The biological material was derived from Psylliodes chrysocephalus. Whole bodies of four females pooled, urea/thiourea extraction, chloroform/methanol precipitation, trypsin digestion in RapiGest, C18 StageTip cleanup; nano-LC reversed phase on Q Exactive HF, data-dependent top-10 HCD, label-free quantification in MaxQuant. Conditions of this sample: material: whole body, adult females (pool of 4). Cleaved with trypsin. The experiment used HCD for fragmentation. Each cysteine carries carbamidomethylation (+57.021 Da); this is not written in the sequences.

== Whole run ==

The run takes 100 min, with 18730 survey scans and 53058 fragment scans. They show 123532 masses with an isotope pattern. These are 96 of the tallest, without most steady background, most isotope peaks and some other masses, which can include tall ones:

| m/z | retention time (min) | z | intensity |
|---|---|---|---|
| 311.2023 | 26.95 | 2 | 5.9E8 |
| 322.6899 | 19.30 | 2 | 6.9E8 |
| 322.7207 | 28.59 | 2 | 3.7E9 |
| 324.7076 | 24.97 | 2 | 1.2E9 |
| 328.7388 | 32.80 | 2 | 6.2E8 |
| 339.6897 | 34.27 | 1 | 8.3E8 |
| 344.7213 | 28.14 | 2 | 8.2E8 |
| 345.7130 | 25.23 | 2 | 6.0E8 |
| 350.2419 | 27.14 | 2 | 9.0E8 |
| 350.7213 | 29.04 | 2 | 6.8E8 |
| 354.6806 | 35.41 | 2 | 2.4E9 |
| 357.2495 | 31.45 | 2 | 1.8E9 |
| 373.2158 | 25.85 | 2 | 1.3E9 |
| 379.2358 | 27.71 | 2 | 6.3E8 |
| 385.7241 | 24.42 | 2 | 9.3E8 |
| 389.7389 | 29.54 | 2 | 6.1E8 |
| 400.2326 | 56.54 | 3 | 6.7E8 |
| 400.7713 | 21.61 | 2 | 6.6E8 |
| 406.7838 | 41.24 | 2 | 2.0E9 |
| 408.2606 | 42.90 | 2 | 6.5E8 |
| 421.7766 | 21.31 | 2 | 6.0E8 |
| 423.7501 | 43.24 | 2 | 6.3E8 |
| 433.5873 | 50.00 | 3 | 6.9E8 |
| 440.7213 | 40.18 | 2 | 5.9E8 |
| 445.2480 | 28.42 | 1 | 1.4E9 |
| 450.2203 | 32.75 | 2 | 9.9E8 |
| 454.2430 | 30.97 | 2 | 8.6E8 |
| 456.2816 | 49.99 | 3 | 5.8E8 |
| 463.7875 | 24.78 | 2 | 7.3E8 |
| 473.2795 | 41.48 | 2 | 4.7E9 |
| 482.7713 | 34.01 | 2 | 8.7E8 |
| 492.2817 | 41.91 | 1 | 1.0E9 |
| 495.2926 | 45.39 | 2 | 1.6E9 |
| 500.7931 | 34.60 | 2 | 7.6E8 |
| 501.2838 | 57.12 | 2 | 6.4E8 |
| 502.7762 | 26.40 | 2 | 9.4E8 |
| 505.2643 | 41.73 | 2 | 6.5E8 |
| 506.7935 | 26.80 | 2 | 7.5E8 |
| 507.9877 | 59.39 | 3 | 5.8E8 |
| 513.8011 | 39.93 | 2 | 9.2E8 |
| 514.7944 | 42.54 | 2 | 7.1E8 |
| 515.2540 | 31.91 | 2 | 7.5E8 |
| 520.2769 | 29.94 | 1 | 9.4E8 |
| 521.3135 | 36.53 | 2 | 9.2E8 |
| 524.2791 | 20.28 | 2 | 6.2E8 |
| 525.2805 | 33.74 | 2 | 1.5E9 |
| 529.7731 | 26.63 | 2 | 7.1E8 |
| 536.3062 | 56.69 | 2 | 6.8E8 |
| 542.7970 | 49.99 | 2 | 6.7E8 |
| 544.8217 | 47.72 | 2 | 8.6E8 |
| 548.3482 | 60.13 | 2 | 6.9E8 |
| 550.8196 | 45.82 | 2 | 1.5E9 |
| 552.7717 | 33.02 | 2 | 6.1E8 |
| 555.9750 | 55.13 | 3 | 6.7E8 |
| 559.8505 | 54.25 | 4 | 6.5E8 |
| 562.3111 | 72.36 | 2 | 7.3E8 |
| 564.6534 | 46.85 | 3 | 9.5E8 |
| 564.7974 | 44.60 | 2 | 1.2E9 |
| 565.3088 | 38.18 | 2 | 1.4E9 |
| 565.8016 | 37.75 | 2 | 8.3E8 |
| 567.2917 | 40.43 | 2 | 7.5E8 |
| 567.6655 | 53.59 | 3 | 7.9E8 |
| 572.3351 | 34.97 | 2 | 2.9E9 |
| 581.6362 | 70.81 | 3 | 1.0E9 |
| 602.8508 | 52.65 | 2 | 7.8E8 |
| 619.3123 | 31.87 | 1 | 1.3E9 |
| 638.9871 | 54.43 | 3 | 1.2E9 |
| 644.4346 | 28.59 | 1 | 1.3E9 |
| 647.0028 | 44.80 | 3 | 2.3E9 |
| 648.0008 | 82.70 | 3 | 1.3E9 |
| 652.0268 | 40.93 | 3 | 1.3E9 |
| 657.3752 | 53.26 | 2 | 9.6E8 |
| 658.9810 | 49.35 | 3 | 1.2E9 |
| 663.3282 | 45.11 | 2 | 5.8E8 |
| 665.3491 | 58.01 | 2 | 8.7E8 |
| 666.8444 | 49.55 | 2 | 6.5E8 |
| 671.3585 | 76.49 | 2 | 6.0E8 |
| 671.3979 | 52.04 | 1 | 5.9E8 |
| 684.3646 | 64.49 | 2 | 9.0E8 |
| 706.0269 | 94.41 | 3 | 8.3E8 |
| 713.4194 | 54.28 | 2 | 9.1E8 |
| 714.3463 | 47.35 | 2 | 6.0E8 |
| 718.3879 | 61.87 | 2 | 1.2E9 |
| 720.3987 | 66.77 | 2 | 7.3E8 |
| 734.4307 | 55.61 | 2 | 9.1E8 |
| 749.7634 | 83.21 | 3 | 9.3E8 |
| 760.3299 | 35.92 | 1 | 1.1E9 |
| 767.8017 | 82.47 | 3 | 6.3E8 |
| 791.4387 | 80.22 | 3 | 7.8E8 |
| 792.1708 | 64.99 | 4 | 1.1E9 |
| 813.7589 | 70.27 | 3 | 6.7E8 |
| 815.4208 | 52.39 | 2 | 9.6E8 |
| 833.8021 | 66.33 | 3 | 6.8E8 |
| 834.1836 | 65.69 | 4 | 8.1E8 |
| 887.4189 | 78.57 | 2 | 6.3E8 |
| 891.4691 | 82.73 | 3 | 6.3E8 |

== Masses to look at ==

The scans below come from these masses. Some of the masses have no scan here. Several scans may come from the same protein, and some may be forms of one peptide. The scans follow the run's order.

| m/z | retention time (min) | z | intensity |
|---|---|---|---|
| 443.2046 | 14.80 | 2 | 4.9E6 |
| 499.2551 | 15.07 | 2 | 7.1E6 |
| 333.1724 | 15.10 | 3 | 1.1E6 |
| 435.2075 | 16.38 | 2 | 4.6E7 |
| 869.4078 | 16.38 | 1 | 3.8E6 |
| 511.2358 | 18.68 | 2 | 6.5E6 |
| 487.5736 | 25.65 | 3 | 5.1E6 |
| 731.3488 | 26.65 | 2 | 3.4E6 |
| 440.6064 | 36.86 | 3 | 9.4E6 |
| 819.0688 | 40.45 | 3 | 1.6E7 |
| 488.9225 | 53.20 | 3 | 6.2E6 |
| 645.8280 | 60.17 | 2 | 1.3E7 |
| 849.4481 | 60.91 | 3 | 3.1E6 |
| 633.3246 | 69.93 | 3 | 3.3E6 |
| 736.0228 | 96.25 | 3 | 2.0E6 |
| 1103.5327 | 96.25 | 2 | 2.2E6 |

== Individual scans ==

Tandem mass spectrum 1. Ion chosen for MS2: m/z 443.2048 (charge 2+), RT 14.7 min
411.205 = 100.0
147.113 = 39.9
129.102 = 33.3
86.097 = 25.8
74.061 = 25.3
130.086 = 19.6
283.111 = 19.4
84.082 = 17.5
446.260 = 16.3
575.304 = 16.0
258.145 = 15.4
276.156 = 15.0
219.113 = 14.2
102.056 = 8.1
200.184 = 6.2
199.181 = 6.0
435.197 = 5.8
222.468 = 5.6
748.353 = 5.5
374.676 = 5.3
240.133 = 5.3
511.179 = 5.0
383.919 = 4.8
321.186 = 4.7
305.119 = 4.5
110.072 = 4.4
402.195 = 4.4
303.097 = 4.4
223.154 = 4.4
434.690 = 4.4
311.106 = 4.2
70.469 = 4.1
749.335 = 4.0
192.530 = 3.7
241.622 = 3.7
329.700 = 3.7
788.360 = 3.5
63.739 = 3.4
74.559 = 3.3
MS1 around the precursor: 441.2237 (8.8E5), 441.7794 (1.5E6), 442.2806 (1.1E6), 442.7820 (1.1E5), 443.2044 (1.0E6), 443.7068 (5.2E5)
Best hit: M(+15.99)YEAVEK
Probability correct: 0.99
Runners-up: -
Protein: Uncharacterized protein (PSYICH_LOCUS2493, A0A9P0CHA6)
Assigned peaks:
ion	m/z
y1	147.113
y2	276.156
y4	446.260
y5	575.304
b2	311.106
y1-H2O	129.102
y1-NH3	130.086
y2-H2O	258.145
a2	283.111
parent-CH4SO++	411.205
parent-NH3++	434.690
imm. K-NH3	84.082
imm. E	102.056

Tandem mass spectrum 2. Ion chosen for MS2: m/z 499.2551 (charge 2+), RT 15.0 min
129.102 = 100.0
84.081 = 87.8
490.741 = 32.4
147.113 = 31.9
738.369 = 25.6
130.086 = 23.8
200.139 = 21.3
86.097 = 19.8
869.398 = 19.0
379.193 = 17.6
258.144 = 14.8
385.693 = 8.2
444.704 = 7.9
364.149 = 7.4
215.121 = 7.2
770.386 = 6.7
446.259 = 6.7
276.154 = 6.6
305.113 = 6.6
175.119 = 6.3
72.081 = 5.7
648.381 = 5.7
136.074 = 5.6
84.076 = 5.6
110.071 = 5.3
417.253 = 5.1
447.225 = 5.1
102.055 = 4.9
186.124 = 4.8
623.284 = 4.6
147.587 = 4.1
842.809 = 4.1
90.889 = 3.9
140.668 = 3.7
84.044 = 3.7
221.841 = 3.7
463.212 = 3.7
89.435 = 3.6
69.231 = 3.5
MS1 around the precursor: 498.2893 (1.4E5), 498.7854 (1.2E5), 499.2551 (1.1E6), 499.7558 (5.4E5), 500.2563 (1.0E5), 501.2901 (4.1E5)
Relative to scan 1, the neutral mass is about 112.10 Da heavier. Shared peaks include that scan's y1, y2 and y4.
Best hit: KMYEAVEK
Probability correct: 0.95
Runners-up: -
Protein: Uncharacterized protein (PSYICH_LOCUS2493, A0A9P0CHA6)
Assigned peaks:
ion	m/z
y1	147.113
y2	276.154
y4	446.259
y6	738.369
y7	869.398
b5	623.284
y1-H2O	129.102
y1-NH3	130.086
y2-H2O	258.144
y4-NH3++	215.121
parent-NH3++	490.741
internal-YEA	364.149
imm. V	72.081
imm. E-H2O	84.044
imm. K-NH3	84.081
imm. E	102.055
imm. Y	136.074

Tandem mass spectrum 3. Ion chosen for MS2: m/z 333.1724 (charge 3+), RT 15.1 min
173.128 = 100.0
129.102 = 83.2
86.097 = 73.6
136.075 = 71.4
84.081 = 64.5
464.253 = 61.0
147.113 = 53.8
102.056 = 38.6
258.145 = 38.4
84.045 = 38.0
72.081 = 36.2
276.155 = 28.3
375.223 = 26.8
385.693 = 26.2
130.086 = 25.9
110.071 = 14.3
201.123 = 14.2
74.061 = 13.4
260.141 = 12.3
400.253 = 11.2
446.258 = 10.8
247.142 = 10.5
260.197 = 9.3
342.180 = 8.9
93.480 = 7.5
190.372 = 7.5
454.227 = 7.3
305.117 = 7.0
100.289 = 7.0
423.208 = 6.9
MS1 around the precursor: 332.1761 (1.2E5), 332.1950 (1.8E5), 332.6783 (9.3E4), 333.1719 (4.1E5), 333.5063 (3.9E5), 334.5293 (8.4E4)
Same neutral mass as scan 2, at another charge and at about the same time. Shared peaks include scan 2's y1, y2 and y4.
Best hit: KMYEAVEK
Probability correct: 0.95
Runners-up: -
Protein: Uncharacterized protein (PSYICH_LOCUS2493, A0A9P0CHA6)
Assigned peaks:
ion	m/z
y1	147.113
y1++	74.061
y2	276.155
y3	375.223
y4	446.258
b2	260.141
b3	423.208
y1-H2O	129.102
y1-NH3	130.086
y2-H2O	258.145
imm. V	72.081
imm. E-H2O	84.045
imm. K-NH3	84.081
imm. E	102.056
imm. Y	136.075

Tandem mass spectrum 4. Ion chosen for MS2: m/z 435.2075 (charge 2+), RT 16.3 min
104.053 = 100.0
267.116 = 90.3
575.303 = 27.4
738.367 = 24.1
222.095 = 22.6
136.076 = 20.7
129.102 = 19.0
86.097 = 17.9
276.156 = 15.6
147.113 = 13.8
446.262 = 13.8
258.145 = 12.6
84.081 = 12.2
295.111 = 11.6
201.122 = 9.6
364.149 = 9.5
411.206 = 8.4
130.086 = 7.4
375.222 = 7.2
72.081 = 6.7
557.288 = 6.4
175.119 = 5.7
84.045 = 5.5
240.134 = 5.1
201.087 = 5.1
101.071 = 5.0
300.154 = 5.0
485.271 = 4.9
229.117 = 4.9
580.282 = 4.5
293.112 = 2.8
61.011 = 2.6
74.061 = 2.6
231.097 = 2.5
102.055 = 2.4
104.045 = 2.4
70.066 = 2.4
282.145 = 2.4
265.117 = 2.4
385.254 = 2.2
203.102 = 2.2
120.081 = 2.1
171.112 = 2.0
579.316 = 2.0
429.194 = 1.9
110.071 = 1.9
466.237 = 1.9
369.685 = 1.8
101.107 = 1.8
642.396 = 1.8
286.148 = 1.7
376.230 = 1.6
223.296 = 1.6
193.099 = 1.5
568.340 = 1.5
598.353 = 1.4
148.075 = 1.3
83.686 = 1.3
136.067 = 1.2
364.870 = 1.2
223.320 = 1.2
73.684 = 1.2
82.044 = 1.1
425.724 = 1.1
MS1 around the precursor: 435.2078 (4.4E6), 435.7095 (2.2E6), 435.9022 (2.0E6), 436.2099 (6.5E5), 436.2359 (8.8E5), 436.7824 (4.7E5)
Relative to scan 1, this peptide measures about 15.99 Da lighter. Recurring here: scan 1's y1, y2, y4 and y5. Moved by the same mass: that scan's b2 to 295.111.
Best hit: MYEAVEK
Probability correct: 0.99
Runners-up: -
Protein: Uncharacterized protein (PSYICH_LOCUS2493, A0A9P0CHA6)
Assigned peaks:
ion	m/z
y1	147.113
y2	276.156
y3	375.222
y4	446.262
y5	575.303
y6	738.367
y6++	369.685
b2	295.111
y1-H2O	129.102
y1-NH3	130.086
y2-H2O	258.145
y5-H2O	557.288
a2	267.116
internal-AV	171.112
internal-EA	201.087
internal-VE-CO	201.122
internal-VE	229.117
internal-YE-CO	265.117
internal-EAV-H2O	282.145
internal-YE	293.112
internal-EAV	300.154
internal-YEA	364.149
imm. V	72.081
imm. E-H2O	84.045
imm. K-NH3	84.081
imm. K	101.107
imm. E	102.055
imm. M	104.053
imm. Y	136.076

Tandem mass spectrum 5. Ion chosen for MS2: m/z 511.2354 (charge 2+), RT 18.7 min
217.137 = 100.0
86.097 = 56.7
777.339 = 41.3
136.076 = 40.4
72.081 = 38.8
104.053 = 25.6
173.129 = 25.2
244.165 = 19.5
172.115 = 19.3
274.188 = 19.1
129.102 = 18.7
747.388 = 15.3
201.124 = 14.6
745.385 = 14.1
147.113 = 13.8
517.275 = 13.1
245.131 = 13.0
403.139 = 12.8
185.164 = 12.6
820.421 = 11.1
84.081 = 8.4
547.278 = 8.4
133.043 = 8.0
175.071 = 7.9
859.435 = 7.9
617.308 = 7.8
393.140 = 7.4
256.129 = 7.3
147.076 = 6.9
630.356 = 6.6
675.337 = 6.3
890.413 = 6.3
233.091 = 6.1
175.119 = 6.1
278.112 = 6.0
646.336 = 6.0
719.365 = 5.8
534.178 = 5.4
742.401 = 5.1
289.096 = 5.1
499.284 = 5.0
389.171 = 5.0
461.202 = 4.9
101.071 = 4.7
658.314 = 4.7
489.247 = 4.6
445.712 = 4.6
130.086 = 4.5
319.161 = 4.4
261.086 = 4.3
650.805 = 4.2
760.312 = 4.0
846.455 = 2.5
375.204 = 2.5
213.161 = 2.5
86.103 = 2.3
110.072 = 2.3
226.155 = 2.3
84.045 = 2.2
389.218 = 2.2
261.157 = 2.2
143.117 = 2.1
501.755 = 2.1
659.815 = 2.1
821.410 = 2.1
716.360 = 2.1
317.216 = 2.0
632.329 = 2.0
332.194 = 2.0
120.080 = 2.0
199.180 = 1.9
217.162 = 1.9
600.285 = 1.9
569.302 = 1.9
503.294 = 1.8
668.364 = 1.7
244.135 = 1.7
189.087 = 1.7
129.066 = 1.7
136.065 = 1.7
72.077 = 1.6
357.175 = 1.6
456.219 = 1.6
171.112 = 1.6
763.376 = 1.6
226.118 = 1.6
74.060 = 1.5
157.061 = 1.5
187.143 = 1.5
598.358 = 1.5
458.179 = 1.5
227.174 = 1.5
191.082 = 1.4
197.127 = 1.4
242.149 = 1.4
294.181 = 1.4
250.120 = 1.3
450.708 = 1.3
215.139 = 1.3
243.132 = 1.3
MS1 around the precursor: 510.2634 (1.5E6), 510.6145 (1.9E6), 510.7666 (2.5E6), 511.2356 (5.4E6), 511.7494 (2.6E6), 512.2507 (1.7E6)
Best hit: MICQNMPK
Probability correct: 0.99
Runners-up: -
Protein: Uncharacterized protein (PSYICH_LOCUS2493, A0A9P0CHA6)
Assigned peaks:
ion	m/z
y1	147.113
y2	244.165
y3	375.204
y4	489.247
y5	617.308
y6	777.339
y6++	389.171
y7	890.413
y7++	445.712
b2	245.131
y1-H2O	129.102
y1-NH3	130.086
y2-H2O	226.155
y5-NH3	600.285
y6-NH3	760.312
a2	217.137
internal-CQN	403.139
internal-CQNM	534.178
imm. Q-NH3	84.045
imm. K-NH3	84.081
imm. L/I	86.097
imm. Q	101.071
imm. M	104.053
imm. C(cam)	133.043

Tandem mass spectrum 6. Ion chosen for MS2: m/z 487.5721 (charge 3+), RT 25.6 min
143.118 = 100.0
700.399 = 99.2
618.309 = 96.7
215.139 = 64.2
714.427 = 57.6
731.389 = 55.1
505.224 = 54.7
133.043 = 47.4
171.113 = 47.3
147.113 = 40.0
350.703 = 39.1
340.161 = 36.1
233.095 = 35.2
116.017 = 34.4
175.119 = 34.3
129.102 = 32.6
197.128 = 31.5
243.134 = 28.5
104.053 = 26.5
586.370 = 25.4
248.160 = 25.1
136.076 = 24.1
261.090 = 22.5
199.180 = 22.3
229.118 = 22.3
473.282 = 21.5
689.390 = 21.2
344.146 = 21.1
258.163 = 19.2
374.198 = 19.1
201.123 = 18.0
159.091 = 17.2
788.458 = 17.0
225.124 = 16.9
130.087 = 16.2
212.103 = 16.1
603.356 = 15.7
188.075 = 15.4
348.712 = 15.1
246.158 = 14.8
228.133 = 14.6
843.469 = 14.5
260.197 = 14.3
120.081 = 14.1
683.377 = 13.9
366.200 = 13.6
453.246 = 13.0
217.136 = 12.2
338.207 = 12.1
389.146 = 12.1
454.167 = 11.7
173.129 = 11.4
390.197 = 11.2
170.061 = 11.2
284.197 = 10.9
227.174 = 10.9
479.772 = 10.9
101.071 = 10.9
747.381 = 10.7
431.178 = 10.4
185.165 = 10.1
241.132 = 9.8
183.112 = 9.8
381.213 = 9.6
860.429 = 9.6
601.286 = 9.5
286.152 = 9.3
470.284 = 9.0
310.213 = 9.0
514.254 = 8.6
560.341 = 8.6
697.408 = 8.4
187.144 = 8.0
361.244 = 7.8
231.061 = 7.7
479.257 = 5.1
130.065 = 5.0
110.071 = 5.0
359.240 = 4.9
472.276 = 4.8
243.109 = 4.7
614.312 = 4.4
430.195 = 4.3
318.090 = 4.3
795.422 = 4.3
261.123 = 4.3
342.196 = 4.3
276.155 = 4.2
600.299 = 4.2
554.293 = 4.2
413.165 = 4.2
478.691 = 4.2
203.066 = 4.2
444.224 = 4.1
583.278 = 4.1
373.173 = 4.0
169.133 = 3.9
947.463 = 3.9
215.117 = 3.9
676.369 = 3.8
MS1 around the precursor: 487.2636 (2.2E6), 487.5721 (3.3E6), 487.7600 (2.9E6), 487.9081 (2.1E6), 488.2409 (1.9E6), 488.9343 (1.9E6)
Best hit: AVLDDSCPNQLTK
Probability correct: 0.50
Runners-up: AVLDDSCPNQITK [0.50]
The sequence fits with Ile and with Leu.
Protein: Uncharacterized protein (PSYICH_LOCUS2493, A0A9P0CHA6)
Assigned peaks, taking the likeliest candidate:
ion	m/z
y1	147.113
y2	248.160
y3	361.244
y6	700.399
y6++	350.703
y7	860.429
y8	947.463
b2	171.113
b3	284.197
b5	514.254
b6	601.286
y1-H2O	129.102
y1-NH3	130.087
y4-NH3	472.276
y6-NH3	683.377
b4-H2O	381.213
b6-H2O	583.278
a2	143.118
internal-PNQ	340.161
internal-LDD	344.146
internal-LDDS	431.178
internal-PNQL	453.246
internal-PNQLT	554.293
imm. Q	101.071
imm. C(cam)	133.043

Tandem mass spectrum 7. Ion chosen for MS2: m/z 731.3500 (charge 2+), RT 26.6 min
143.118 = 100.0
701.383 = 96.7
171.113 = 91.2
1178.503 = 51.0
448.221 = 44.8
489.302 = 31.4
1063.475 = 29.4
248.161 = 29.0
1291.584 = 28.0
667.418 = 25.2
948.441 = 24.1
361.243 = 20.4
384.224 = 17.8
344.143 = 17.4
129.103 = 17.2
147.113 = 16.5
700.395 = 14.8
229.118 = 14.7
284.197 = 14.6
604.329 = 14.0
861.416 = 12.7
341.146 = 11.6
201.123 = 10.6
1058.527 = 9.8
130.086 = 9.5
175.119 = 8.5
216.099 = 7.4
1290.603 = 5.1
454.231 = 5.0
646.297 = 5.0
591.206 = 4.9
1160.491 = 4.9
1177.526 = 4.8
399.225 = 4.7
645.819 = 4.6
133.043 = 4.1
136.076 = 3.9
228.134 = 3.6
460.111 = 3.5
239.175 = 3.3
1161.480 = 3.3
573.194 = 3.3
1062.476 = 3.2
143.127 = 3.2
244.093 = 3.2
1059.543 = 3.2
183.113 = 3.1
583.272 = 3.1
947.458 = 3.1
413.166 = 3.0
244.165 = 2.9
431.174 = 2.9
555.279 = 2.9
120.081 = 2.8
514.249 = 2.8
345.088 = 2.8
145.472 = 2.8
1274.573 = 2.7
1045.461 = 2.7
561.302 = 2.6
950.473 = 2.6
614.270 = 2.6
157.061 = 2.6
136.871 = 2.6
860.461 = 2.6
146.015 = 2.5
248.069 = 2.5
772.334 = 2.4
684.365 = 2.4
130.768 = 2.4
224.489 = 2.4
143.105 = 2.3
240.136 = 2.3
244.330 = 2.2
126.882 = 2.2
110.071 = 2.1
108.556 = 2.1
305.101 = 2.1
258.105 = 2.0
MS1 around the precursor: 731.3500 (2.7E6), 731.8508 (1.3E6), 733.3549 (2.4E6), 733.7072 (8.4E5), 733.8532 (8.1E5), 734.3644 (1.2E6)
Best hit: AVLDDSCPN(+0.98)QLTK
Probability correct: 0.45
Runners-up: AVLDDSCPN(+0.98)QITK [0.45]
The sequence fits with Ile and with Leu.
Protein: Uncharacterized protein (PSYICH_LOCUS2493, A0A9P0CHA6)
Assigned peaks, taking the likeliest candidate:
ion	m/z
y1	147.113
y2	248.161
y3	361.243
y4	489.302
y5	604.329
y6	701.383
y7	861.416
y8	948.441
y9	1063.475
y10	1178.503
y11	1291.584
y11++	646.297
b2	171.113
b3	284.197
b4	399.225
b5	514.249
y1-H2O	129.103
y1-NH3	130.086
y6-NH3	684.365
y9-H2O	1045.461
y10-H2O	1160.491
y10-NH3	1161.480
y11-NH3	1274.573
b6-H2O	583.272
a2	143.118
internal-LD-CO	201.123
internal-N(+0.98)Q-CO	216.099
internal-LD	229.118
internal-N(+0.98)Q	244.093
internal-SC	248.069
internal-PN(+0.98)Q	341.146
internal-LDD	344.143
internal-LDDS	431.174
internal-PN(+0.98)QL	454.231
internal-PN(+0.98)QLT	555.279
imm. C(cam)	133.043

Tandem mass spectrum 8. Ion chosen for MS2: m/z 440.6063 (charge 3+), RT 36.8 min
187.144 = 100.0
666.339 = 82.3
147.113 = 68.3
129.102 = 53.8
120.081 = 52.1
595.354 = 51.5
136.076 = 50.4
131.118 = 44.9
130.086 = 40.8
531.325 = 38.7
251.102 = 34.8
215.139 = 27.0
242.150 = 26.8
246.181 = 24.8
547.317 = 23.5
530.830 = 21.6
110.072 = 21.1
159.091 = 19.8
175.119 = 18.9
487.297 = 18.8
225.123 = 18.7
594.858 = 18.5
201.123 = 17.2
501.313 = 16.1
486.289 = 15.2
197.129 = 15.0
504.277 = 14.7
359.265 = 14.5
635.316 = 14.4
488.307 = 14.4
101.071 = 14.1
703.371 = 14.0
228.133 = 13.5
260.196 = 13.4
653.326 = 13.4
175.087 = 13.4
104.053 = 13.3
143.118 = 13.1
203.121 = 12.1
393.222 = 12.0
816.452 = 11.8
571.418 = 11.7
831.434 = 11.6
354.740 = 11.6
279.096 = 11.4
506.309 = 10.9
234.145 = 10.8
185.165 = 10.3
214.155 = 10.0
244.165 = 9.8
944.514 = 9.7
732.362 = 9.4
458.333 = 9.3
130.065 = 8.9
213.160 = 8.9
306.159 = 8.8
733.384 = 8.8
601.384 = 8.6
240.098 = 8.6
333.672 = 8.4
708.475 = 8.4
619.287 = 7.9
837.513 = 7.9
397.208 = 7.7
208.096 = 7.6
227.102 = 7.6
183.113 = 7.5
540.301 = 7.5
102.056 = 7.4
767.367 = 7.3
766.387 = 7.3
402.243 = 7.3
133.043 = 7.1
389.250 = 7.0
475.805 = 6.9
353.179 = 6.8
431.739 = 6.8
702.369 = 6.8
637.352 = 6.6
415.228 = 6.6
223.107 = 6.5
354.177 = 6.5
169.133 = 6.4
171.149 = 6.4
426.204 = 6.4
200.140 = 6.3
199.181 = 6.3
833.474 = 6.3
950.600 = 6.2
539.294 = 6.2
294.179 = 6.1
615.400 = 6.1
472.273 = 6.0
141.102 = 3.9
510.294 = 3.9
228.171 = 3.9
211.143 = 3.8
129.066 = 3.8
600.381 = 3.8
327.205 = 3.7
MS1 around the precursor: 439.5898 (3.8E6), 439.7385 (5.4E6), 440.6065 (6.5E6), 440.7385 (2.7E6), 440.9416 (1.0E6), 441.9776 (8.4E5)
Best hit: LQQLEHLVLVK
Probability correct: 0.99
Runners-up: -
Protein: Palmitoyl-protein thioesterase 1 (PSYICH_LOCUS6217, A0A9P0CUP5)
Assigned peaks:
ion	m/z
y1	147.113
y2	246.181
y3	359.265
y4	458.333
y5	571.418
y6	708.475
y6++	354.740
y7	837.513
y8	950.600
y8++	475.805
b2	242.150
b7++	431.739
y1-H2O	129.102
y1-NH3	130.086
y2-H2O	228.171
y9-H2O++	530.830
y9-NH3++	531.325
y10-H2O++	594.858
y10-NH3++	595.354
b2-NH3	225.123
b3-NH3	353.179
b6-NH3	732.362
b8-NH3	944.514
b8-H2O++	472.273
a2	214.155
imm. Q	101.071
imm. E	102.056
imm. H	110.072

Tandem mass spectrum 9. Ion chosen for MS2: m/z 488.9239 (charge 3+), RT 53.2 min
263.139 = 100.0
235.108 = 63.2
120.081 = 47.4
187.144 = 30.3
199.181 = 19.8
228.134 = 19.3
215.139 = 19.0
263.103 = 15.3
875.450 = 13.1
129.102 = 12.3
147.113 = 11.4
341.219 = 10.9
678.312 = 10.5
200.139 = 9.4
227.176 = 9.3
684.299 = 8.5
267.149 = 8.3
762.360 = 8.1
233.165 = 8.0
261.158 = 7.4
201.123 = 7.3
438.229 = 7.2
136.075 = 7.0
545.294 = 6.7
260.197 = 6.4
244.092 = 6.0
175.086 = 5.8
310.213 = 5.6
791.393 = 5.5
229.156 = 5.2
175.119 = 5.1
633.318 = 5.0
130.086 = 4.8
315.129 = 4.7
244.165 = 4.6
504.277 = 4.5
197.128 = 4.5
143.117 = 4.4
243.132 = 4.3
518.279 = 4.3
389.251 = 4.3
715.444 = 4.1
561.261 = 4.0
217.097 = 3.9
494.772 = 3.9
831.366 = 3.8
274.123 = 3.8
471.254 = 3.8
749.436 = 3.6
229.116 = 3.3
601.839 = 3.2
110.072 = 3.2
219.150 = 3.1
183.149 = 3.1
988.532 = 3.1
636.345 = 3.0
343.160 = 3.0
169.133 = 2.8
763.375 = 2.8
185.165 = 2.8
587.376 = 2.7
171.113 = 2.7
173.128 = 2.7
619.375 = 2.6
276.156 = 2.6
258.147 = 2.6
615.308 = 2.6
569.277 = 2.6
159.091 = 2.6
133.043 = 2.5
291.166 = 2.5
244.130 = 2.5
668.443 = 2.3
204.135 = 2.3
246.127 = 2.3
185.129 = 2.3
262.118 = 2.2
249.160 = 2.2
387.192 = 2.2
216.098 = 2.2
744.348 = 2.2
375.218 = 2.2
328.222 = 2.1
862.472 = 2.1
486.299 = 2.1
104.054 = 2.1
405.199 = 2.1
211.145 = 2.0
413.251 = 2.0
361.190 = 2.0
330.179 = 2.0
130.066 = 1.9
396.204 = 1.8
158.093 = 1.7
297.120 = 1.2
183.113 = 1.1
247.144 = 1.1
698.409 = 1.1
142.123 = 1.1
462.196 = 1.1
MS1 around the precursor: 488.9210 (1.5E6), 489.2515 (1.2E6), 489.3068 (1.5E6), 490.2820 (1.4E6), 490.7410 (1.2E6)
Best hit: DFITILEEN(+0.98)KNK
Probability correct: 0.99
Runners-up: -
Protein: Uncharacterized protein (PSYICH_LOCUS2493, A0A9P0CHA6)
Assigned peaks:
ion	m/z
y1	147.113
y2	261.158
y3	389.251
y4	504.277
y5	633.318
y6	762.360
y7	875.450
y7++	438.229
y8	988.532
y8++	494.772
y9++	545.294
y10++	601.839
b2	263.103
y1-H2O	129.102
y1-NH3	130.086
y2-NH3	244.130
y5-H2O	615.308
y6-H2O	744.348
a2	235.108
internal-ITI-H2O	310.213
internal-ITI	328.222
imm. F	120.081

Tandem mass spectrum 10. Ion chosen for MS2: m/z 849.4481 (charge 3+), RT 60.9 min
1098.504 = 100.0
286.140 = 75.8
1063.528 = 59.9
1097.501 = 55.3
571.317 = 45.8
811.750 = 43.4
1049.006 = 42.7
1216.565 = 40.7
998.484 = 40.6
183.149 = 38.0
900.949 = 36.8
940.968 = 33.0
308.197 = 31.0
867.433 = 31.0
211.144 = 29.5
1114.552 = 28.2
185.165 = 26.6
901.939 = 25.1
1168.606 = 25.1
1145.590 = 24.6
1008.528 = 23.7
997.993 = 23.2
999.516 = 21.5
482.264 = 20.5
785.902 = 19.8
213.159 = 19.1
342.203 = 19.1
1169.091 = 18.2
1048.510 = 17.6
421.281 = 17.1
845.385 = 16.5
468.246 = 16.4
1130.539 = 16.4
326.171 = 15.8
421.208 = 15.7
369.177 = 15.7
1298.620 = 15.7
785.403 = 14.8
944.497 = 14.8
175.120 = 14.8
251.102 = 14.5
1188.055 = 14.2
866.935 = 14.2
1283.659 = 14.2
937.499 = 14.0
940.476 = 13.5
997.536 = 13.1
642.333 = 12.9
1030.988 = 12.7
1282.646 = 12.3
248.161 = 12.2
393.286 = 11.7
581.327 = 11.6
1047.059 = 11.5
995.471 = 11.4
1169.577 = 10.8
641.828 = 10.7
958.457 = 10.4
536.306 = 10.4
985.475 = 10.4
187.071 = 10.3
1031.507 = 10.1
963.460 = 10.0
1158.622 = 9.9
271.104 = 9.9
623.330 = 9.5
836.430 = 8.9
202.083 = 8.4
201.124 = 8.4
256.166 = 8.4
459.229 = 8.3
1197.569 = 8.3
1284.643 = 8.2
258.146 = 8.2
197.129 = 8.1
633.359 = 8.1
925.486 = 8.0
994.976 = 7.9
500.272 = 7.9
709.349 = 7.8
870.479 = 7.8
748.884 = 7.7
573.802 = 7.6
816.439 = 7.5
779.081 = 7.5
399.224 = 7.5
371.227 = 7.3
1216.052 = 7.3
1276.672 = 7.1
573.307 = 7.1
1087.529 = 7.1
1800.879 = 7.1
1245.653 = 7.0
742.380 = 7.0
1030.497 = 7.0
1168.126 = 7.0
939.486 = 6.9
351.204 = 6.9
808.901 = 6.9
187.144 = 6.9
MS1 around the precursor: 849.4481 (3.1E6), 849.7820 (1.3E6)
Best hit: LPPIPIDPSPLEDAKEESETIQK
Probability correct: 0.85
Runners-up: -
Protein: Malectin domain-containing protein (PSYICH_LOCUS9644, A0A9P0CSY1)
Assigned peaks:
ion	m/z
y8	963.460
y14++	808.901
y16	1800.879
y16++	900.949
y17++	958.457
y19++	1063.528
y21++	1168.606
y22+++	811.750
b2	211.144
b3	308.197
b4	421.281
y2-NH3	258.146
y3-NH3	371.227
a2	183.149
a4	393.286
Likely interfering peptide: IGDYTDFYSSIHHATNVGIMFR, 3+, precursor 848.74. Ions: y1 175.120, b3 286.140, y5 623.330, y9 1008.528, y10 1145.590, y11 1282.646

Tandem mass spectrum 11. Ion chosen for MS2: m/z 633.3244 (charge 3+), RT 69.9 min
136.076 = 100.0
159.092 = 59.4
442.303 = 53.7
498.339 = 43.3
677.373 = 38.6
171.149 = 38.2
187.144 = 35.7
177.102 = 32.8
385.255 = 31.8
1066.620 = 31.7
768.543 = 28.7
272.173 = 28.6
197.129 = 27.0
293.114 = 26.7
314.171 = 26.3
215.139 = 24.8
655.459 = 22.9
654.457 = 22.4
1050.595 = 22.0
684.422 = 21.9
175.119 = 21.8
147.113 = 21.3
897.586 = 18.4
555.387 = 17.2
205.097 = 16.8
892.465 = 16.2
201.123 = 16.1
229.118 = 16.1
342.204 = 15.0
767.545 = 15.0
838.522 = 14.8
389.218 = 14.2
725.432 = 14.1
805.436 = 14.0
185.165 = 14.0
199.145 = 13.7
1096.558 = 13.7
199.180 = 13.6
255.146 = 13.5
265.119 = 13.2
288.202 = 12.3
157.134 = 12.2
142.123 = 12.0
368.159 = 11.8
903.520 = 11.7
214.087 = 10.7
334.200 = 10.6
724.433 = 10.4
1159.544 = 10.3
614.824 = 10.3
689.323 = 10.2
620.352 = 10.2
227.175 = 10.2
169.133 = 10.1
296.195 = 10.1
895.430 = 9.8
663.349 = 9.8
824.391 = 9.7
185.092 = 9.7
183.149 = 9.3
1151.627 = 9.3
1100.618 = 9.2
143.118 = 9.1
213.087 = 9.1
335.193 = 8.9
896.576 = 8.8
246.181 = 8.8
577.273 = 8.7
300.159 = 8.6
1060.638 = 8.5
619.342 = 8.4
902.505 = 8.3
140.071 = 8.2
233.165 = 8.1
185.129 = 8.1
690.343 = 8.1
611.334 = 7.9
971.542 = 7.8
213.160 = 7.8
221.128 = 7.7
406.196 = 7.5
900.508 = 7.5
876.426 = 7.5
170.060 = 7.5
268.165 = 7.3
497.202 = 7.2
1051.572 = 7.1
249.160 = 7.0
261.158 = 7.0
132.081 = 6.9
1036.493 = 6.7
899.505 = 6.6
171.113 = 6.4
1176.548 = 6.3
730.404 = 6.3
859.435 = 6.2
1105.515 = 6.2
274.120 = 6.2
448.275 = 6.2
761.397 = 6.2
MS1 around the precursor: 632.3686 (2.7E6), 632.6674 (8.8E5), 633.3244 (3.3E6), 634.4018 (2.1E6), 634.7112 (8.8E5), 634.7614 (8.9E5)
Best hit: LAN(+0.98)GFNAIGFSQGGQFLR
Probability correct: 0.80
Runners-up: LANGFN(+0.98)AIGFSQGGQFLR [0.05]
The doubt is over which residue is modified.
Protein: Palmitoyl-protein thioesterase 1 (PSYICH_LOCUS6217, A0A9P0CUP5)
Assigned peaks, taking the likeliest candidate:
ion	m/z
y1	175.119
y2	288.202
y5	620.352
y6	677.373
y7	805.436
y8	892.465
y10	1096.558
b2	185.129
b3	300.159
b7	689.323
b9	859.435
a2	157.134

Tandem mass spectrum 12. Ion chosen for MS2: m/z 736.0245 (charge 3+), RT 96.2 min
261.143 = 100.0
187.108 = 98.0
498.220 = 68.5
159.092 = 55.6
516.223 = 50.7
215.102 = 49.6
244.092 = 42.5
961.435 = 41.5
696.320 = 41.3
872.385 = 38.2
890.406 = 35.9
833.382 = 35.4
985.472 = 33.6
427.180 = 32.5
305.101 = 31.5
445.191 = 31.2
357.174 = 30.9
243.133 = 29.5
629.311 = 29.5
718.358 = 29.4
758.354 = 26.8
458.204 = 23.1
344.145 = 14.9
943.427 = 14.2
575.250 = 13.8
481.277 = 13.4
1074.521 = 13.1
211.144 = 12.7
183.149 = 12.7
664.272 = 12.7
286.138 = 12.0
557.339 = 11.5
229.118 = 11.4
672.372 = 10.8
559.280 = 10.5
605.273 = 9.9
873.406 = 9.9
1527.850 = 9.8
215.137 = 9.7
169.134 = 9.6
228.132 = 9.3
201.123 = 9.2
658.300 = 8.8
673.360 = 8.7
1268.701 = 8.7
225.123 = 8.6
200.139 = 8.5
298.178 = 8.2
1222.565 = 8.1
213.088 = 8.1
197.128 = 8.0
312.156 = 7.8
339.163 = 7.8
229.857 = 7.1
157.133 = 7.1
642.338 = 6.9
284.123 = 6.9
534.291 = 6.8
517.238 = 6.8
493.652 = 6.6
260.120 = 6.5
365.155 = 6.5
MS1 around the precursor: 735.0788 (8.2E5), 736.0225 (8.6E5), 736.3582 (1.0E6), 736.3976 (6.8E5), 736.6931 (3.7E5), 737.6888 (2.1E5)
Best hit: DVETAIENIPSLCFLDGALE
Probability correct: 0.90
Runners-up: -
Protein: Transcription factor CBF/NF-Y/archaeal histone domain-containing protein (PSYICH_LOCUS15480, A0A9P0GGM5)
Assigned peaks:
ion	m/z
y2	261.143
b2	215.102
b3	344.145
b4	445.191
b5	516.223
b6	629.311
b7	758.354
b9	985.472
y2-H2O	243.133
b4-H2O	427.180
b5-H2O	498.220
a2	187.108
internal-IP-CO	183.149
internal-NI-CO	200.139
internal-SL	201.123
internal-IP	211.144
internal-NI	228.132
internal-VE	229.118
internal-EN	244.092
internal-LDG	286.138
internal-IEN-H2O	339.163
internal-IEN	357.174
internal-PSLC	458.204
internal-PSLCF	605.273
internal-PSLCFL	718.358

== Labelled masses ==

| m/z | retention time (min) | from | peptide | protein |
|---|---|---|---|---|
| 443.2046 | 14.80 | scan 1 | M(+15.99)YEAVEK | Uncharacterized protein (A0A9P0CHA6) |
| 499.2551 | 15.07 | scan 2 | KMYEAVEK | Uncharacterized protein (A0A9P0CHA6) |
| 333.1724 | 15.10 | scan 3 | KMYEAVEK | Uncharacterized protein (A0A9P0CHA6) |
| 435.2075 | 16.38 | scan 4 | MYEAVEK | Uncharacterized protein (A0A9P0CHA6) |
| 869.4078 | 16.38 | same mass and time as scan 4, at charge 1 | MYEAVEK | Uncharacterized protein (A0A9P0CHA6) |
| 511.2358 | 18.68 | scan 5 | MICQNMPK | Uncharacterized protein (A0A9P0CHA6) |
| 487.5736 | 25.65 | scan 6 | AVLDDSCPNQLTK (I or L uncertain) | Uncharacterized protein (A0A9P0CHA6) |
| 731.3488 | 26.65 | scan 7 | AVLDDSCPN(+0.98)QLTK (I or L uncertain) | Uncharacterized protein (A0A9P0CHA6) |
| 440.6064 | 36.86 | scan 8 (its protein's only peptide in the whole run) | LQQLEHLVLVK | Palmitoyl-protein thioesterase 1 (A0A9P0CUP5) (rests on one peptide) |
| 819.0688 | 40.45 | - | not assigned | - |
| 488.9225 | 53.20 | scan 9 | DFITILEEN(+0.98)KNK | Uncharacterized protein (A0A9P0CHA6) |
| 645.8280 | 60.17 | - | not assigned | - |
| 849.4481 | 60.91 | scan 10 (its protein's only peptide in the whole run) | LPPIPIDPSPLEDAKEESETIQK | Malectin domain-containing protein (A0A9P0CSY1) (rests on one peptide) |
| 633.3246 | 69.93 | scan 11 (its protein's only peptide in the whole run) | LAN(+0.98)GFNAIGFSQGGQFLR (site uncertain) | Palmitoyl-protein thioesterase 1 (A0A9P0CUP5) (rests on one peptide) |
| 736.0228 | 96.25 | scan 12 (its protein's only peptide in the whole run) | DVETAIENIPSLCFLDGALE | Transcription factor CBF/NF-Y/archaeal histone domain-containing protein (A0A9P0GGM5) (rests on one peptide) |
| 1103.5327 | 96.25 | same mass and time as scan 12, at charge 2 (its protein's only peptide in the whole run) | DVETAIENIPSLCFLDGALE | Transcription factor CBF/NF-Y/archaeal histone domain-containing protein (A0A9P0GGM5) (rests on one peptide) |

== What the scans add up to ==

- Scans 1, 2, 3, 4, 5, 6, 7 and 9: 5 peptides of Uncharacterized protein (PSYICH_LOCUS2493, A0A9P0CHA6). These scans cover residues 164-175, 181-188, 195-207 and 212-219 of its 227 residues.
- Scans 8 and 11: 2 peptides of Palmitoyl-protein thioesterase 1 (PSYICH_LOCUS6217, A0A9P0CUP5). These scans cover residues 97-114 and 211-221 of its 302 residues.